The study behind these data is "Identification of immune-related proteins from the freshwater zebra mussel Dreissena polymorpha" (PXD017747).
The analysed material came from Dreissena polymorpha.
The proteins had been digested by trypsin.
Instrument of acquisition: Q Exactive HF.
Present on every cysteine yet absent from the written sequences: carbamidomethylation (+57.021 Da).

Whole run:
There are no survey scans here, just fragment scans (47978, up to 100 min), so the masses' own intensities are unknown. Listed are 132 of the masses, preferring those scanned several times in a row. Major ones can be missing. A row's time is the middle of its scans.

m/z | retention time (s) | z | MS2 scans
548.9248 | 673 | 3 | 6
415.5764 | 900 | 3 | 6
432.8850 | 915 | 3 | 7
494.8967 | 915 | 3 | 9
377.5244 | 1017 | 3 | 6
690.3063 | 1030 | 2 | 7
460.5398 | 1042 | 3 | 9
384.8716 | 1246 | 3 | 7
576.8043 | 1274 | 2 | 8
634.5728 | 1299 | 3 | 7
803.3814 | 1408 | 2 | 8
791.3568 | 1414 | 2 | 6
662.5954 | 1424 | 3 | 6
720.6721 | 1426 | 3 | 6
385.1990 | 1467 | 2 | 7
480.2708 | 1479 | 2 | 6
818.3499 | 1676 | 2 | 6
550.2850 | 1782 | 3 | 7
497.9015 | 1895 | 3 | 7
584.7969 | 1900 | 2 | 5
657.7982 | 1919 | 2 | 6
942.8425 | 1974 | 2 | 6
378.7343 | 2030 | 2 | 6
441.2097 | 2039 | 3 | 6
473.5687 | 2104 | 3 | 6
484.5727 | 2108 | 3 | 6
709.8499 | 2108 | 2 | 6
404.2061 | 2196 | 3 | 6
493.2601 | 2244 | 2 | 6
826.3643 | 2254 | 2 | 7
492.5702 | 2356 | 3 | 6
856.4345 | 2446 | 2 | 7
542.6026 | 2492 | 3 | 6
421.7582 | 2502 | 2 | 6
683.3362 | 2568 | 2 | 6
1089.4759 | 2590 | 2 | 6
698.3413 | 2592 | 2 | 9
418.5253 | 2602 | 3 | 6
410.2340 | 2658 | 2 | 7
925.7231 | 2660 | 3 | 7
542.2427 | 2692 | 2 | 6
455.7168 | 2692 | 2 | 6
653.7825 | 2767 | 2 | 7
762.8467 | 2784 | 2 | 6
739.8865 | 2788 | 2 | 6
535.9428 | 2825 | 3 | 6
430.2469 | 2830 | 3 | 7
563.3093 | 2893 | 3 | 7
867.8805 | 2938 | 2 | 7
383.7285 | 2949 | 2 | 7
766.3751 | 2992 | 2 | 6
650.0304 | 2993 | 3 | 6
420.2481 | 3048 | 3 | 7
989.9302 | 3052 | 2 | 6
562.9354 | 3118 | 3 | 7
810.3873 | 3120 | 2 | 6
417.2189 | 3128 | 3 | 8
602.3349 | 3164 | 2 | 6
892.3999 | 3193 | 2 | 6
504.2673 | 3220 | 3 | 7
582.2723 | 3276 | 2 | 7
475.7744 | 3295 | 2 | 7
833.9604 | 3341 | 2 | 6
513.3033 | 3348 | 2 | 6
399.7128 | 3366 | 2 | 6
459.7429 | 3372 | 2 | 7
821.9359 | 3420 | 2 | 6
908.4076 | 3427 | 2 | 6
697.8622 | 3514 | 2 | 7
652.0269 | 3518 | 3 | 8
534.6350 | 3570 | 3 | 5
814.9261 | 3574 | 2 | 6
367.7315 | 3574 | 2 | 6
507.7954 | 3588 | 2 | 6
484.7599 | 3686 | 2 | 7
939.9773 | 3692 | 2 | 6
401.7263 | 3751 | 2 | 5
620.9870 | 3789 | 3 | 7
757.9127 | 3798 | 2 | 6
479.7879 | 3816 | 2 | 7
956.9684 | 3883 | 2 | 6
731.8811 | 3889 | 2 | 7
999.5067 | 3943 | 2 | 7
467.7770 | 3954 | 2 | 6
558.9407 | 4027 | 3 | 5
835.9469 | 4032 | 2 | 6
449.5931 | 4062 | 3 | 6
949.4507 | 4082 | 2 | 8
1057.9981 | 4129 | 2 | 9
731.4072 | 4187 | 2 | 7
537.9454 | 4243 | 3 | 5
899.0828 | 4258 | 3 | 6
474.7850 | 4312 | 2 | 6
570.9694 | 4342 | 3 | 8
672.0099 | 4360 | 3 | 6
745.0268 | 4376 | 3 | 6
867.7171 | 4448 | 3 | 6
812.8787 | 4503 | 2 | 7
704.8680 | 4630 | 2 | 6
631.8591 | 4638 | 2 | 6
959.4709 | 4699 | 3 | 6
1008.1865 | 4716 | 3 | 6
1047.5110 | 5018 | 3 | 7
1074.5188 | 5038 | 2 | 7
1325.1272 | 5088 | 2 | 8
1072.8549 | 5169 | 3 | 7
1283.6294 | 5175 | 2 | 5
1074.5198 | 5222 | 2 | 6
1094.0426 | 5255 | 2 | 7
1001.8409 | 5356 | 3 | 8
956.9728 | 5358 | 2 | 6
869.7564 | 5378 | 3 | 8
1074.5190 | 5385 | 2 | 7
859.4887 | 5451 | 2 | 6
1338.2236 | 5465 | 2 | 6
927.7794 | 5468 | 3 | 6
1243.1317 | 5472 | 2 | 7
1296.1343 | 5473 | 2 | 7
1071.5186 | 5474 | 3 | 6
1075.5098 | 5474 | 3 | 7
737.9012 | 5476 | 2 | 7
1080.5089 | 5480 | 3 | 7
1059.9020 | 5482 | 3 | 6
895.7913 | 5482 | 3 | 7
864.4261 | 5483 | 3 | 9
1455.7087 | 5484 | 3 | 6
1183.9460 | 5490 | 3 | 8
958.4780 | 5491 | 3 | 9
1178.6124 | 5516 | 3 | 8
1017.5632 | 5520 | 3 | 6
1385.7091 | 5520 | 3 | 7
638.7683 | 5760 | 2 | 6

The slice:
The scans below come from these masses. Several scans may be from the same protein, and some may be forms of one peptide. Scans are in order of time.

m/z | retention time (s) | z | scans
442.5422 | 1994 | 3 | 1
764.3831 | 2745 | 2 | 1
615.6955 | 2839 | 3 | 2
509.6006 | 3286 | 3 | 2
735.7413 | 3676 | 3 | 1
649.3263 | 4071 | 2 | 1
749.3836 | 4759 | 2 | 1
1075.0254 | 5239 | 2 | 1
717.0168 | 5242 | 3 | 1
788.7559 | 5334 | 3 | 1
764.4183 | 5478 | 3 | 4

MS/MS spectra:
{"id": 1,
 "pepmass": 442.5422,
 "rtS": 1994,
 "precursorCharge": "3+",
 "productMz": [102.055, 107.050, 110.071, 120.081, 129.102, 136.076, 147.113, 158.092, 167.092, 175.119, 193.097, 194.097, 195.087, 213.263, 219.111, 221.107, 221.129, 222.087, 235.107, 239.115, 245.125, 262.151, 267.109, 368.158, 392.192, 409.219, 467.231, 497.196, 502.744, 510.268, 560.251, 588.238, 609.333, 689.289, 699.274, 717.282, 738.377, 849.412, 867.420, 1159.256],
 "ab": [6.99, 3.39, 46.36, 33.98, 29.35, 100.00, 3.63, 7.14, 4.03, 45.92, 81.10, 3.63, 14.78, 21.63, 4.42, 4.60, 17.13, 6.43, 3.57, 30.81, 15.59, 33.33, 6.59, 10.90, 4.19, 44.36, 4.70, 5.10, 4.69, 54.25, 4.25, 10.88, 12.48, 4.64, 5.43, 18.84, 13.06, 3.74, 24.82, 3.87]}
Sequences that fit:
#1 GYTHEEVTFSR | firm
Peaks accounted for:
imm(E): 102.055
imm(H): 110.071
imm(F): 120.081
imm(Y): 136.076
y(1)-NH3: 158.092
y(1): 175.119
a(2): 193.097
internal FS: 235.107
internal TH: 239.115
y(2)-NH3: 245.125
y(2): 262.151
internal HE: 267.109
internal THE: 368.158
y(3)-NH3: 392.192
y(3): 409.219
internal THEE: 497.196
y(8) 2+: 502.744
y(4): 510.268
b(5): 588.238
y(5): 609.333
a(6): 689.289
b(6)-H2O: 699.274
b(6): 717.282
y(6): 738.377
y(7)-H2O: 849.412
y(7): 867.420

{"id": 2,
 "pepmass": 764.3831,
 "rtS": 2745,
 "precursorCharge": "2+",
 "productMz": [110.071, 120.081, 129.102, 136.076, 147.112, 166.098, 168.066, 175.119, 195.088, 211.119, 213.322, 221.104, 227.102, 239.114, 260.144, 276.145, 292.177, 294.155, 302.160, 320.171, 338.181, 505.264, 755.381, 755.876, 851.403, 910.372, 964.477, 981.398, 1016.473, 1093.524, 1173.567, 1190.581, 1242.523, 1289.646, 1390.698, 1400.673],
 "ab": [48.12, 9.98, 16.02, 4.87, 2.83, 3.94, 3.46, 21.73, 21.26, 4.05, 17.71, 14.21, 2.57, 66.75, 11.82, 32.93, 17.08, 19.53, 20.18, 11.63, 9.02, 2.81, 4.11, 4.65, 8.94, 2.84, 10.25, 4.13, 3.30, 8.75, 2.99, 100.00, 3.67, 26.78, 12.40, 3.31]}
Sequences that fit:
#1 HTVPEITQNAFDR | firm
Peaks accounted for:
imm(H): 110.071
imm(F): 120.081
y(1): 175.119
a(2): 211.119
b(2)-H2O: 221.104
internal PE: 227.102
b(2): 239.114
b(3)-H2O: 320.171
b(3): 338.181
precursor-H2O 2+: 755.381
precursor-NH3 2+: 755.876
y(7): 851.403
y(8): 964.477
y(9): 1093.524
y(10)-NH3: 1173.567
y(10): 1190.581
y(11): 1289.646
y(12): 1390.698

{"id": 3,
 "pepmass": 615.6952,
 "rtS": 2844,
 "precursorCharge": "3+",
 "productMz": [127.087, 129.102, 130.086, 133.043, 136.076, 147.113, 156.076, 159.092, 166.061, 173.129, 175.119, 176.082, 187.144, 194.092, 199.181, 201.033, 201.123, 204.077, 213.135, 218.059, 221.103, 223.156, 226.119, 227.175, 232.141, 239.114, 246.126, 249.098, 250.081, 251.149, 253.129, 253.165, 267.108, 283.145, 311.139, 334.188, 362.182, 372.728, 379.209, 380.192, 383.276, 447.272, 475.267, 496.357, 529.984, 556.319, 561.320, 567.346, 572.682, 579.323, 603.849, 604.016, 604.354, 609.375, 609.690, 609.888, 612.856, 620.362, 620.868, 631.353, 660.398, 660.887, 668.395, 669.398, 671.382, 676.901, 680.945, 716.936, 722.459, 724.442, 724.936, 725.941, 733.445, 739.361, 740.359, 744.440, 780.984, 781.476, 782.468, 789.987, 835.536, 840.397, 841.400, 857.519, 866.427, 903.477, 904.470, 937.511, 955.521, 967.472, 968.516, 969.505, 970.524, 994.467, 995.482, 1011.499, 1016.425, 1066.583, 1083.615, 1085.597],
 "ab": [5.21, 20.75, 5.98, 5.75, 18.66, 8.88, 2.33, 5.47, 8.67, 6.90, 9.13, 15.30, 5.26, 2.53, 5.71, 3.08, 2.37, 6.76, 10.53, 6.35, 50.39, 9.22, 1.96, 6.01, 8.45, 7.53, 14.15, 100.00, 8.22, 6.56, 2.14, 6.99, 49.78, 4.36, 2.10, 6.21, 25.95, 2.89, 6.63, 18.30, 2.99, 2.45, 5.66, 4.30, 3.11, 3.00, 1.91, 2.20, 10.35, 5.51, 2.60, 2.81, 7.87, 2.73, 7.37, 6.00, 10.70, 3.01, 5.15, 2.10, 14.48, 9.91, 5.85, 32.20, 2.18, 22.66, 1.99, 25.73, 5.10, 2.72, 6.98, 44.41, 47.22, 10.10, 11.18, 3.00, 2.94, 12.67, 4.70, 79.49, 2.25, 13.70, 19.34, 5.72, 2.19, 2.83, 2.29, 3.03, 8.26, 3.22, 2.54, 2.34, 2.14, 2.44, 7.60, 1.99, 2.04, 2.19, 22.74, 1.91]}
Sequences that fit:
#1 EHLILRPELINRVDK | firm
Peaks accounted for:
y(1)-H2O: 129.102
y(1)-NH3: 130.086
y(1): 147.113
internal LI-CO: 199.181
internal HL-CO: 223.156
internal LI: 227.175
a(2): 239.114
b(2)-H2O: 249.098
internal HL: 251.149
b(2): 267.108
b(3)-H2O: 362.182
b(3): 380.192
internal ILR: 383.276
b(4)-H2O: 475.267
internal LILR: 496.357
y(14) 3+: 572.682
precursor-H2O 3+: 609.690
y(10) 2+: 620.362
y(5): 631.353
y(11)-NH3 2+: 668.395
y(11) 2+: 676.901
y(12)-H2O 2+: 724.442
y(12)-NH3 2+: 724.936
y(12) 2+: 733.445
y(6): 744.440
y(13)-H2O 2+: 780.984
y(13)-NH3 2+: 781.476
y(13) 2+: 789.987
y(7): 857.519
y(9)-NH3: 1066.583
y(9): 1083.615

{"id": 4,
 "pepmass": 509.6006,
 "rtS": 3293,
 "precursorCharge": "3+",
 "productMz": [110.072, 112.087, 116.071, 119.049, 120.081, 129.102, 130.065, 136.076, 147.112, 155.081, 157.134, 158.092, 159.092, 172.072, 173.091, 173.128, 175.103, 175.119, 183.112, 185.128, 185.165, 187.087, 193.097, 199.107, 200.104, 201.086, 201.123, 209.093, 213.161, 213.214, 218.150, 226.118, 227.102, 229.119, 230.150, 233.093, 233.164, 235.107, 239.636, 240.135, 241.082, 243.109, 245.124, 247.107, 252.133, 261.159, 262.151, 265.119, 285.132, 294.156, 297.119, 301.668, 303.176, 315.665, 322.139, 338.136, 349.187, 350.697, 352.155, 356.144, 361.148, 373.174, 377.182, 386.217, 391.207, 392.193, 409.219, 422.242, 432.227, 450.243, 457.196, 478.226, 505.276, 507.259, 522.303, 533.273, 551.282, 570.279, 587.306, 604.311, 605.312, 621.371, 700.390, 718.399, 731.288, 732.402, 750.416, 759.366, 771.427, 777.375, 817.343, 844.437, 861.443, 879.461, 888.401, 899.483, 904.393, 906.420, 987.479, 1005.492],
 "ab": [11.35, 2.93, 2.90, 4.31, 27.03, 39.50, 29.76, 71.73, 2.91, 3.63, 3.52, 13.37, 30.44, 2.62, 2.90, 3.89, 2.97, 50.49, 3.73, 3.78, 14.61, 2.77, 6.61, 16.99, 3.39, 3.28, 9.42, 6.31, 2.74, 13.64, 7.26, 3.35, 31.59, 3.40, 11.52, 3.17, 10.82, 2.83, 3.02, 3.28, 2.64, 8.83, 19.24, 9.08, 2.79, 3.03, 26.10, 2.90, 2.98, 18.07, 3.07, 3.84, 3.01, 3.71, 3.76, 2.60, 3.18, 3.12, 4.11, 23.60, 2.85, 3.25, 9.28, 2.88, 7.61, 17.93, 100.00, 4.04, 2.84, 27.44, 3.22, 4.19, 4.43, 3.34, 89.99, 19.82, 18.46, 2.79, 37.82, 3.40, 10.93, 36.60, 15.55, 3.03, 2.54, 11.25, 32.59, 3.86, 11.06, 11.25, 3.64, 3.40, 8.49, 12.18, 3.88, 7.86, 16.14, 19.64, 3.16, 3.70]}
Sequences that fit:
#1 TKGYTPEEVIFSR | firm
Peaks accounted for:
imm(R-NH3): 112.087
imm(F): 120.081
imm(Y): 136.076
y(1)-NH3: 158.092
y(1): 175.119
internal VI-CO: 185.165
internal TP: 199.107
internal EV-CO: 201.123
internal PE-H2O: 209.093
internal VI: 213.161
internal PE: 227.102
internal EV: 229.119
b(2): 230.150
internal IF-CO: 233.164
internal FS: 235.107
y(2)-NH3: 245.124
internal YT-H2O: 247.107
internal IF: 261.159
y(2): 262.151
internal YT: 265.119
b(6)-H2O 2+: 315.665
internal GYT: 322.139
internal PEE-H2O: 338.136
internal KGY: 349.187
internal PEE: 356.144
y(3)-H2O: 391.207
y(3)-NH3: 392.193
y(3): 409.219
b(4)-H2O: 432.227
internal TPEE: 457.196
y(4)-NH3: 505.276
y(4): 522.303
b(5)-H2O: 533.273
b(5): 551.282
y(5): 621.371
y(6)-H2O: 732.402
y(6): 750.416
b(7)-H2O: 759.366
b(7): 777.375
y(7)-H2O: 861.443
y(7): 879.461
b(8)-H2O: 888.401
b(8): 906.420
b(9)-H2O: 987.479
b(9): 1005.492

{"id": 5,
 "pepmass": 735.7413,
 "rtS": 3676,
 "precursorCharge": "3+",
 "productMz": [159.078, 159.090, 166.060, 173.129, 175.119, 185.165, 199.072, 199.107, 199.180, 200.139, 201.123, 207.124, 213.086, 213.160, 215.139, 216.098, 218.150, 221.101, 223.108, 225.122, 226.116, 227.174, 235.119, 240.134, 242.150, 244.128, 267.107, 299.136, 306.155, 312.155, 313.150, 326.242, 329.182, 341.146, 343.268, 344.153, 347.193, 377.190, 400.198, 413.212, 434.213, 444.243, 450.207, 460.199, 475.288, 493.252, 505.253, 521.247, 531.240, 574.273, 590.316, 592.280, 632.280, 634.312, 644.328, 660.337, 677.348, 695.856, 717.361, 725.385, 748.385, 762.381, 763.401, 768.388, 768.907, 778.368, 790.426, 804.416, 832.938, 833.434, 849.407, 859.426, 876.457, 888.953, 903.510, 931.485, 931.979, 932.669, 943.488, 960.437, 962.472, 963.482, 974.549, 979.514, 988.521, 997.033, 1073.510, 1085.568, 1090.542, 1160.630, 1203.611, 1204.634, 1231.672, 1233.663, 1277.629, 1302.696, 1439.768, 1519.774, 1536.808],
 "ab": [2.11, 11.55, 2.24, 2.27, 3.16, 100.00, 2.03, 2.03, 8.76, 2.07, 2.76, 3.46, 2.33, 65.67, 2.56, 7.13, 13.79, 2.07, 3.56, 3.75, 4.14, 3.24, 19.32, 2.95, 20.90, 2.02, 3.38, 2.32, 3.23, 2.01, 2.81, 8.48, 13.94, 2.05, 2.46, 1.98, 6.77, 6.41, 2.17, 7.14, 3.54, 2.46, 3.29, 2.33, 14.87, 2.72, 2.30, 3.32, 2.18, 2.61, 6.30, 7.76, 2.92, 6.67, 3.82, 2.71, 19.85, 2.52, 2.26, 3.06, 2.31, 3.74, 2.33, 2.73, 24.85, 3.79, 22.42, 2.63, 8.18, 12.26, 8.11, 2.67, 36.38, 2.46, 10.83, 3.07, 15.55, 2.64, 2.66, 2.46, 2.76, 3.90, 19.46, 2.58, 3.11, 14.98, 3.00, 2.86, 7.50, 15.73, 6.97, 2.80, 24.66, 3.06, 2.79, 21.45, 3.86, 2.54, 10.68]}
Sequences that fit:
#1 VILQSGAPHAAWAILSDKEAK | firm
Peaks accounted for:
imm(W): 159.090
a(2): 185.165
internal IL-CO: 199.180
y(2)-H2O: 200.139
y(2)-NH3: 201.123
internal PH-CO: 207.124
b(2): 213.160
internal QS: 216.098
y(2): 218.150
internal GAP: 226.116
internal IL: 227.174
internal PH: 235.119
internal LQ: 242.150
internal DK: 244.128
internal APH: 306.155
internal SGAP: 313.150
b(3): 326.242
y(3)-H2O: 329.182
y(3): 347.193
internal APHA: 377.190
internal AAWA: 400.198
internal LSDK: 444.243
y(4): 475.288
y(5): 590.316
internal PHAAWA: 634.312
y(6): 677.348
y(14) 2+: 768.907
y(7): 790.426
y(15) 2+: 804.416
y(16) 2+: 832.938
y(16) 2+ 13C: 833.434
y(17) 2+: 876.457
b(9): 903.510
y(18)-H2O 2+: 931.485
y(18)-NH3 2+: 931.979
b(10): 974.549
y(19)-NH3 2+: 988.521
y(19) 2+: 997.033
y(10): 1160.630
b(12): 1231.672
b(13): 1302.696
y(13): 1439.768
y(14)-NH3: 1519.774
y(14): 1536.808

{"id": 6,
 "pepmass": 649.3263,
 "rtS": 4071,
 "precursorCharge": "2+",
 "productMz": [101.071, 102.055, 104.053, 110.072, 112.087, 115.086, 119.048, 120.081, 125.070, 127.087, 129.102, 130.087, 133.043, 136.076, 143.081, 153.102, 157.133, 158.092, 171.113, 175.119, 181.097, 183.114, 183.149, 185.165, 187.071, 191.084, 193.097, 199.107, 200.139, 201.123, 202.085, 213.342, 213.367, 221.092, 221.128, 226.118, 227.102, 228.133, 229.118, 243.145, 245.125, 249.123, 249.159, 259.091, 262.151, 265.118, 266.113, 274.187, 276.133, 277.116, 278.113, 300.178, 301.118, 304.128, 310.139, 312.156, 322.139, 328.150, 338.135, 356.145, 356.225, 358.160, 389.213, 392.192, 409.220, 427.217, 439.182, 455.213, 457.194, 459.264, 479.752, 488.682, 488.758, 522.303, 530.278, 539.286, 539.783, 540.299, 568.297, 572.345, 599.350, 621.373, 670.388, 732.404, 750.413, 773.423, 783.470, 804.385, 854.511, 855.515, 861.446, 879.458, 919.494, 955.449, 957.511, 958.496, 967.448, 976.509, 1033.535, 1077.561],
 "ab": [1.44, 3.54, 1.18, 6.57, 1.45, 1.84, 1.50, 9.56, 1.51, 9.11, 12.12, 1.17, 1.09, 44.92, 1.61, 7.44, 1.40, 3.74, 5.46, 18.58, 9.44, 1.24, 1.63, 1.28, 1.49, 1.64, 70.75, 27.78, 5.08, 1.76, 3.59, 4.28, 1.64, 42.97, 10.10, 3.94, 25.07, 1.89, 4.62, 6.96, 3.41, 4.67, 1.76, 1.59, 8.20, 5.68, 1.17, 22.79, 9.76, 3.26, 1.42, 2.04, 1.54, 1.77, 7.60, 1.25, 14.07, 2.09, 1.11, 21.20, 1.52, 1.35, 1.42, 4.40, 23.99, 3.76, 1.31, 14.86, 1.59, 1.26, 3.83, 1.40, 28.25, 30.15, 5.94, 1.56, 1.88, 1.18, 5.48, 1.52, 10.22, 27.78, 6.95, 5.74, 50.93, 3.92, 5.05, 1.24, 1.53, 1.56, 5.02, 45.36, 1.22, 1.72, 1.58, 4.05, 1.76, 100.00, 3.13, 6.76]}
Compared with scan 4, this peptide measures about 229.14 Da lighter. Shared peaks include that scan's y(1), y(2), y(3), y(4), y(5), y(6) and y(7). Shifted by that mass: scan 4's b(5) to 322.139 (b(3) here).
Sequences that fit:
#1 GYTPEEVIFSR | firm
Peaks accounted for:
imm(E): 102.055
imm(R-NH3): 112.087
imm(F): 120.081
imm(Y): 136.076
y(1)-NH3: 158.092
internal TP-CO: 171.113
y(1): 175.119
internal TP-H2O: 181.097
a(2): 193.097
internal TP: 199.107
internal EV-CO: 201.123
b(2): 221.092
internal PE: 227.102
internal EV: 229.118
y(2)-NH3: 245.125
internal EE: 259.091
y(2): 262.151
internal YT: 265.118
b(3)-H2O: 304.128
internal TPE-H2O: 310.139
b(3): 322.139
internal TPE: 328.150
internal PEE-H2O: 338.135
internal PEE: 356.145
internal EEV: 358.160
y(3)-NH3: 392.192
y(3): 409.220
internal PEEV: 455.213
internal TPEE: 457.194
y(8)-H2O 2+: 479.752
y(8) 2+: 488.758
y(4): 522.303
y(9)-H2O 2+: 530.278
y(9) 2+: 539.286
y(9) 2+ 13C: 539.783
internal PEEVI: 568.297
y(5): 621.373
y(6)-H2O: 732.404
y(6): 750.413
y(7)-H2O: 861.446
y(7): 879.458
y(8)-H2O: 958.496
y(8): 976.509
y(9): 1077.561

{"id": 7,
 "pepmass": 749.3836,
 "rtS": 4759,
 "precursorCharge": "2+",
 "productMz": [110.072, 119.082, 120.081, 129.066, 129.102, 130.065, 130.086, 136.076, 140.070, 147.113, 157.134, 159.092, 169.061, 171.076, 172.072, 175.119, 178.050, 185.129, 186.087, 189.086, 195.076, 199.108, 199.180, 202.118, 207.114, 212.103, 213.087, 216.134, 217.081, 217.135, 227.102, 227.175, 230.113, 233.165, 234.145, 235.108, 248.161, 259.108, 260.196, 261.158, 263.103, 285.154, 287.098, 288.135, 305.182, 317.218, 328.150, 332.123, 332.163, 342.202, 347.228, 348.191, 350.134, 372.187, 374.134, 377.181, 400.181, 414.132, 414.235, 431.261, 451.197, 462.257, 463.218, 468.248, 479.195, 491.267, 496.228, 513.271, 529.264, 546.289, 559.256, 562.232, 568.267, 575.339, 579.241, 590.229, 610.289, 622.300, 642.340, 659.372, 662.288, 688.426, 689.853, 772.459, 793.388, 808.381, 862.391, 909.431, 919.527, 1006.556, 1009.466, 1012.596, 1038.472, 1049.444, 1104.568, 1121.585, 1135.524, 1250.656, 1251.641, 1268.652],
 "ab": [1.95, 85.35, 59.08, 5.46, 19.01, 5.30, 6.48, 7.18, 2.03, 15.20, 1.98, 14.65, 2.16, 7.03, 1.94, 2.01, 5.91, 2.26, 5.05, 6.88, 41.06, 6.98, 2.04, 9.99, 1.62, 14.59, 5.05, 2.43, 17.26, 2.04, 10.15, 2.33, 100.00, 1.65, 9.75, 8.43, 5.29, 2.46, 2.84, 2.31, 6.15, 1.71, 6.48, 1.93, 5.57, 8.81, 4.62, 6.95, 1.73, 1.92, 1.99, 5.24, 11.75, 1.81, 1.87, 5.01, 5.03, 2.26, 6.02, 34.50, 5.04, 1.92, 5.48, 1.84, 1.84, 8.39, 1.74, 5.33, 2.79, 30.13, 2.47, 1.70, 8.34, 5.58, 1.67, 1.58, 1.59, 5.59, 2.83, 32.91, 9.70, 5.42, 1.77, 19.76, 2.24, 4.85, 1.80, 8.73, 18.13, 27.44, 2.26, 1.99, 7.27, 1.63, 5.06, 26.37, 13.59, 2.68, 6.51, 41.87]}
Sequences that fit:
#1 TQFDSFLLDNGLK | firm
Peaks accounted for:
imm(F): 120.081
y(1)-H2O: 129.102
y(1)-NH3: 130.086
y(1): 147.113
internal NG: 172.072
internal LL-CO: 199.180
a(2): 202.118
internal SF-CO: 207.114
b(2)-H2O: 212.103
b(2)-NH3: 213.087
internal LL: 227.175
b(2): 230.113
internal FL-CO: 233.165
internal SF: 235.108
y(2): 260.196
internal FL: 261.158
internal FD: 263.103
internal NGL: 285.154
internal DNG: 287.098
y(3): 317.218
internal FDS-H2O: 332.123
internal LLD: 342.202
internal SFL: 348.191
internal FDS: 350.134
b(3): 377.181
internal LDNG: 400.181
y(4)-NH3: 414.235
y(4): 431.261
internal DSFL: 463.218
y(5)-NH3: 529.264
y(5): 546.289
b(5): 579.241
y(6)-NH3: 642.340
y(6): 659.372
y(12)-H2O 2+: 689.853
y(7): 772.459
y(8): 919.527
y(9): 1006.556
y(10): 1121.585
y(11): 1268.652
Another precursor seems to contribute: KIWCFGPEGTGPNLLIDVTK (3+), giving y(2) 248.161, y(3) 347.228, y(4) 462.257, y(5) 575.339, y(6) 688.426

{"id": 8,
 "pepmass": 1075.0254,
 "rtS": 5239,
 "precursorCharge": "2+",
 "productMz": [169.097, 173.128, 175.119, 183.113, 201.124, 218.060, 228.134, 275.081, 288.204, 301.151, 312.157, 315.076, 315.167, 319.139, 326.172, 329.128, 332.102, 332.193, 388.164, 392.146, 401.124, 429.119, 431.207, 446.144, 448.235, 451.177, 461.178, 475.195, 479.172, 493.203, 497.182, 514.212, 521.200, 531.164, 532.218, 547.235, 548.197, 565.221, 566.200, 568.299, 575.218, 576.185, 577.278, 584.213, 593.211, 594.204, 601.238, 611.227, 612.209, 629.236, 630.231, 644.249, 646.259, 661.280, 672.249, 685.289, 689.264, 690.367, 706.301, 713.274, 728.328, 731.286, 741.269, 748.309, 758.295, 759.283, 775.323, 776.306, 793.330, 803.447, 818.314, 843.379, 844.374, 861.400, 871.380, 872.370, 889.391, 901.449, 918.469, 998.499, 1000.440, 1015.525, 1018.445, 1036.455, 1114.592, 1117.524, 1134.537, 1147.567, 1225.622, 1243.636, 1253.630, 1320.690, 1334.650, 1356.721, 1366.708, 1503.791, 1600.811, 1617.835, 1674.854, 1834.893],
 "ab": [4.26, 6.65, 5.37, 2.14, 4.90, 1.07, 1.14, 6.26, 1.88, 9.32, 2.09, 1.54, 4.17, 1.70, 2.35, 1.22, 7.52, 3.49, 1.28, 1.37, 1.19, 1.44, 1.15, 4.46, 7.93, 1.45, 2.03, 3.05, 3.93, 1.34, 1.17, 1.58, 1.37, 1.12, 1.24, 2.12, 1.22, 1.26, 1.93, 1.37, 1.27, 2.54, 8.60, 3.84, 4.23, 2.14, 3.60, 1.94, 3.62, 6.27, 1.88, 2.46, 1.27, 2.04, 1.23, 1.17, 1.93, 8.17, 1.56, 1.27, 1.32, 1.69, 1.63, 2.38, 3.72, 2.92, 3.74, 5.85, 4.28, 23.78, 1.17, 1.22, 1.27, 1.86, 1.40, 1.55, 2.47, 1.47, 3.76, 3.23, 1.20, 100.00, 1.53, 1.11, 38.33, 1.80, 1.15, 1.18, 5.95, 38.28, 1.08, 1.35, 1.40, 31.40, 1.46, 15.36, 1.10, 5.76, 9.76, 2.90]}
Sequences that fit:
#1 SLNCGNFLEVPDIIECLR | firm
Peaks accounted for:
a(2): 173.128
y(1): 175.119
b(2)-H2O: 183.113
b(2): 201.124
internal CG: 218.060
internal LN: 228.134
internal NC: 275.081
y(2): 288.204
internal VPD: 312.157
b(3): 315.167
internal GNF: 319.139
internal EVP: 326.172
internal NCG: 332.102
internal LNC: 388.164
y(3)-NH3: 431.207
internal NCGN: 446.144
y(3): 448.235
b(4): 475.195
internal CGNF: 479.172
b(5)-H2O: 514.212
b(5): 532.218
internal PDIIE: 568.299
y(4): 577.278
b(6)-NH3: 629.236
b(6): 646.259
y(5): 690.367
internal PDIIEC: 728.328
b(7)-H2O: 775.323
b(7)-NH3: 776.306
b(7): 793.330
y(6): 803.447
b(8)-NH3: 889.391
y(7)-NH3: 901.449
y(7): 918.469
y(8)-NH3: 998.499
y(8): 1015.525
y(9): 1114.592
b(10): 1134.537
y(10)-H2O: 1225.622
y(10): 1243.636
y(11): 1356.721
y(12): 1503.791
y(13)-NH3: 1600.811
y(13): 1617.835
y(14): 1674.854
y(15): 1834.893

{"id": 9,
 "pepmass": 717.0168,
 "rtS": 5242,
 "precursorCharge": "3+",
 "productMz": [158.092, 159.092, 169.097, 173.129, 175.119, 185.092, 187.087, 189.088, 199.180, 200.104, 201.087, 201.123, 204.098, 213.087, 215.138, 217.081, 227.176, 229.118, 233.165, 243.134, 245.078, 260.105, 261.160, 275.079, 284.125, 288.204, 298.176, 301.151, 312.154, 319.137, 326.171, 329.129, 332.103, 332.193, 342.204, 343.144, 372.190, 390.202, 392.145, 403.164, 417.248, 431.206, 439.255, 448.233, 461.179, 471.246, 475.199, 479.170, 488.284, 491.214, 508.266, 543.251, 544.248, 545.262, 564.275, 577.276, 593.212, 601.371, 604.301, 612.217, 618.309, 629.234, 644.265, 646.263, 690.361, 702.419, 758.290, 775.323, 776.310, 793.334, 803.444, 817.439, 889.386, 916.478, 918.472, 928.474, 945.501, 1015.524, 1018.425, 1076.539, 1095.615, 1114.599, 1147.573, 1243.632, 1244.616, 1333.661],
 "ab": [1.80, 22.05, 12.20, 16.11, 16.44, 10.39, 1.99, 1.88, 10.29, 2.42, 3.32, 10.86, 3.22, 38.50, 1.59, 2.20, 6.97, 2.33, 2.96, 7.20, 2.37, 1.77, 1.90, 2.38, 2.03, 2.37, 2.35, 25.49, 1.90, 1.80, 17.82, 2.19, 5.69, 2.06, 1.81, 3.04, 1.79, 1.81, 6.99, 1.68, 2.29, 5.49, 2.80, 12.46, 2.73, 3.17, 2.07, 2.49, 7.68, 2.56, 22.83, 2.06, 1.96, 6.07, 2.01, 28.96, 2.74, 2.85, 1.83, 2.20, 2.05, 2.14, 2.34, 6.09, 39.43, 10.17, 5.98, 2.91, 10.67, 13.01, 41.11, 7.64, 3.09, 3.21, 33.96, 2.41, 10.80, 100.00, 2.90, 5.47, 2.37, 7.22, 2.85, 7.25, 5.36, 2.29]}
Same neutral mass as scan 8, at another charge and at about the same time. Shared peaks include scan 8's y(3), y(4), y(5), y(6), y(7), y(8), y(9) and y(10).
Sequences that fit:
#1 SLNCGNFLEVPDIIECLR | firm
Peaks accounted for:
y(1)-NH3: 158.092
a(2): 173.129
y(1): 175.119
internal PD-CO: 185.092
internal II-CO: 199.180
b(2): 201.123
internal PD: 213.087
internal LE-CO: 215.138
internal II: 227.176
internal EV: 229.118
internal FL-CO: 233.165
internal LE: 243.134
internal FL: 261.160
internal NC: 275.079
y(2): 288.204
internal VPD: 312.154
internal GNF: 319.137
internal EVP: 326.171
internal NCG: 332.103
internal LEV: 342.204
internal FLE-H2O: 372.190
internal FLE: 390.202
internal IEC: 403.164
y(3)-NH3: 431.206
internal LEVP: 439.255
y(3): 448.233
internal DIIE: 471.246
b(4): 475.199
internal CGNF: 479.170
y(8) 2+: 508.266
y(4): 577.276
b(6)-NH3: 629.234
b(6): 646.263
y(5): 690.361
b(7)-H2O: 775.323
b(7)-NH3: 776.310
b(7): 793.334
y(6): 803.444
b(8)-NH3: 889.386
y(7): 918.472
y(8): 1015.524
b(9)-NH3: 1018.425
y(9): 1114.599
y(10): 1243.632

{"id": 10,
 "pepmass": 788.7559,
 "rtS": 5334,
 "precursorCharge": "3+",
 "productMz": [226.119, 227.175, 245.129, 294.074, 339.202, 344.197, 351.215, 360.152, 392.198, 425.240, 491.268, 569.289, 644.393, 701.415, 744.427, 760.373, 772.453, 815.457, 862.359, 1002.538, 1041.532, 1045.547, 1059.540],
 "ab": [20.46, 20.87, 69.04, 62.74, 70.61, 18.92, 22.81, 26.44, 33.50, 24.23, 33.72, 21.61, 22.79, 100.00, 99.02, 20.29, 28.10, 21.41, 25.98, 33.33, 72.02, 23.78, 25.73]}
Sequences that fit:
#1 FPFVPIVDGSFLTEAPEK(carb)SIK | speculative
#2 FPFVPIVDGSFLTEAPEK(carb)SLK | speculative
Peaks accounted for, taking the likeliest candidate:
b(2): 245.129
internal PFV: 344.197
b(3): 392.198
internal PIVD: 425.240
b(4): 491.268
b(6): 701.415
y(6): 744.427
y(7): 815.457
b(10)-H2O: 1041.532
y(9): 1045.547
b(10): 1059.540

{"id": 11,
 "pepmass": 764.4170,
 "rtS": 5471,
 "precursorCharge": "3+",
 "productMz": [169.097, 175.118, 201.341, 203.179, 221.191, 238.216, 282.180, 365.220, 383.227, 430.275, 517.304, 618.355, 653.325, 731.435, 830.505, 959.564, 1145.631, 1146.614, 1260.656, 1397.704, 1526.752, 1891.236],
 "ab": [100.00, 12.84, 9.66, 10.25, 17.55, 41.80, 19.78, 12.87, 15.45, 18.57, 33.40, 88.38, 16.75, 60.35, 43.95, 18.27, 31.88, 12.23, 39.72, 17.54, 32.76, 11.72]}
Sequences that fit:
#1 GVPALTIIEHDWEVITSGVVR | firm
Peaks accounted for:
internal PA: 169.097
y(1): 175.118
internal PAL: 282.180
internal PALT: 383.227
y(4): 430.275
y(5): 517.304
y(6): 618.355
y(7): 731.435
y(8): 830.505
y(9): 959.564
y(10): 1145.631
b(11): 1146.614
y(11): 1260.656
y(12): 1397.704
y(13): 1526.752

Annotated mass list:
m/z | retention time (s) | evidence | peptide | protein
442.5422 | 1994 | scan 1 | GYTHEEVTFSR | a variant or close relative of Carboxylic ester hydrolase (A0A9D4G7A5)
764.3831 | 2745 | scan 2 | HTVPEITQNAFDR | Carboxylic ester hydrolase (A0A9D4G7A5)
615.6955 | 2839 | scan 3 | EHLILRPELINRVDK | Carboxylic ester hydrolase (A0A9D4G7A5)
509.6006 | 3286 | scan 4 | TKGYTPEEVIFSR | Carboxylic ester hydrolase (A0A9D4G7A5)
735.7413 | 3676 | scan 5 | VILQSGAPHAAWAILSDKEAK | a variant or close relative of Carboxylic ester hydrolase (A0A9D4G7A5)
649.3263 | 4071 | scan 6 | GYTPEEVIFSR | Carboxylic ester hydrolase (A0A9D4G7A5)
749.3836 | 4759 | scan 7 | TQFDSFLLDNGLK | Carboxylic ester hydrolase (A0A9D4G7A5)
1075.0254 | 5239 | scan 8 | SLNCGNFLEVPDIIECLR | Carboxylic ester hydrolase (A0A9D4G7A5)
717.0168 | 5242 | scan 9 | SLNCGNFLEVPDIIECLR | Carboxylic ester hydrolase (A0A9D4G7A5)
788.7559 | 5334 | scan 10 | FPFVPIVDGSFLTEAPEK(carb)SIK (only a guess) | Carboxylic ester hydrolase (A0A9D4G7A5), if the peptide is right
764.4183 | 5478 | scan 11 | GVPALTIIEHDWEVITSGVVR | Carboxylic ester hydrolase (A0A9D4G7A5)

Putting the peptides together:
- Scans 1, 2, 3, 4, 5, 6, 7, 8, 9 and 11: 9 peptides of Carboxylic ester hydrolase (DPMN_140270, A0A9D4G7A5) or of its close relatives. Scan 10 may belong here too.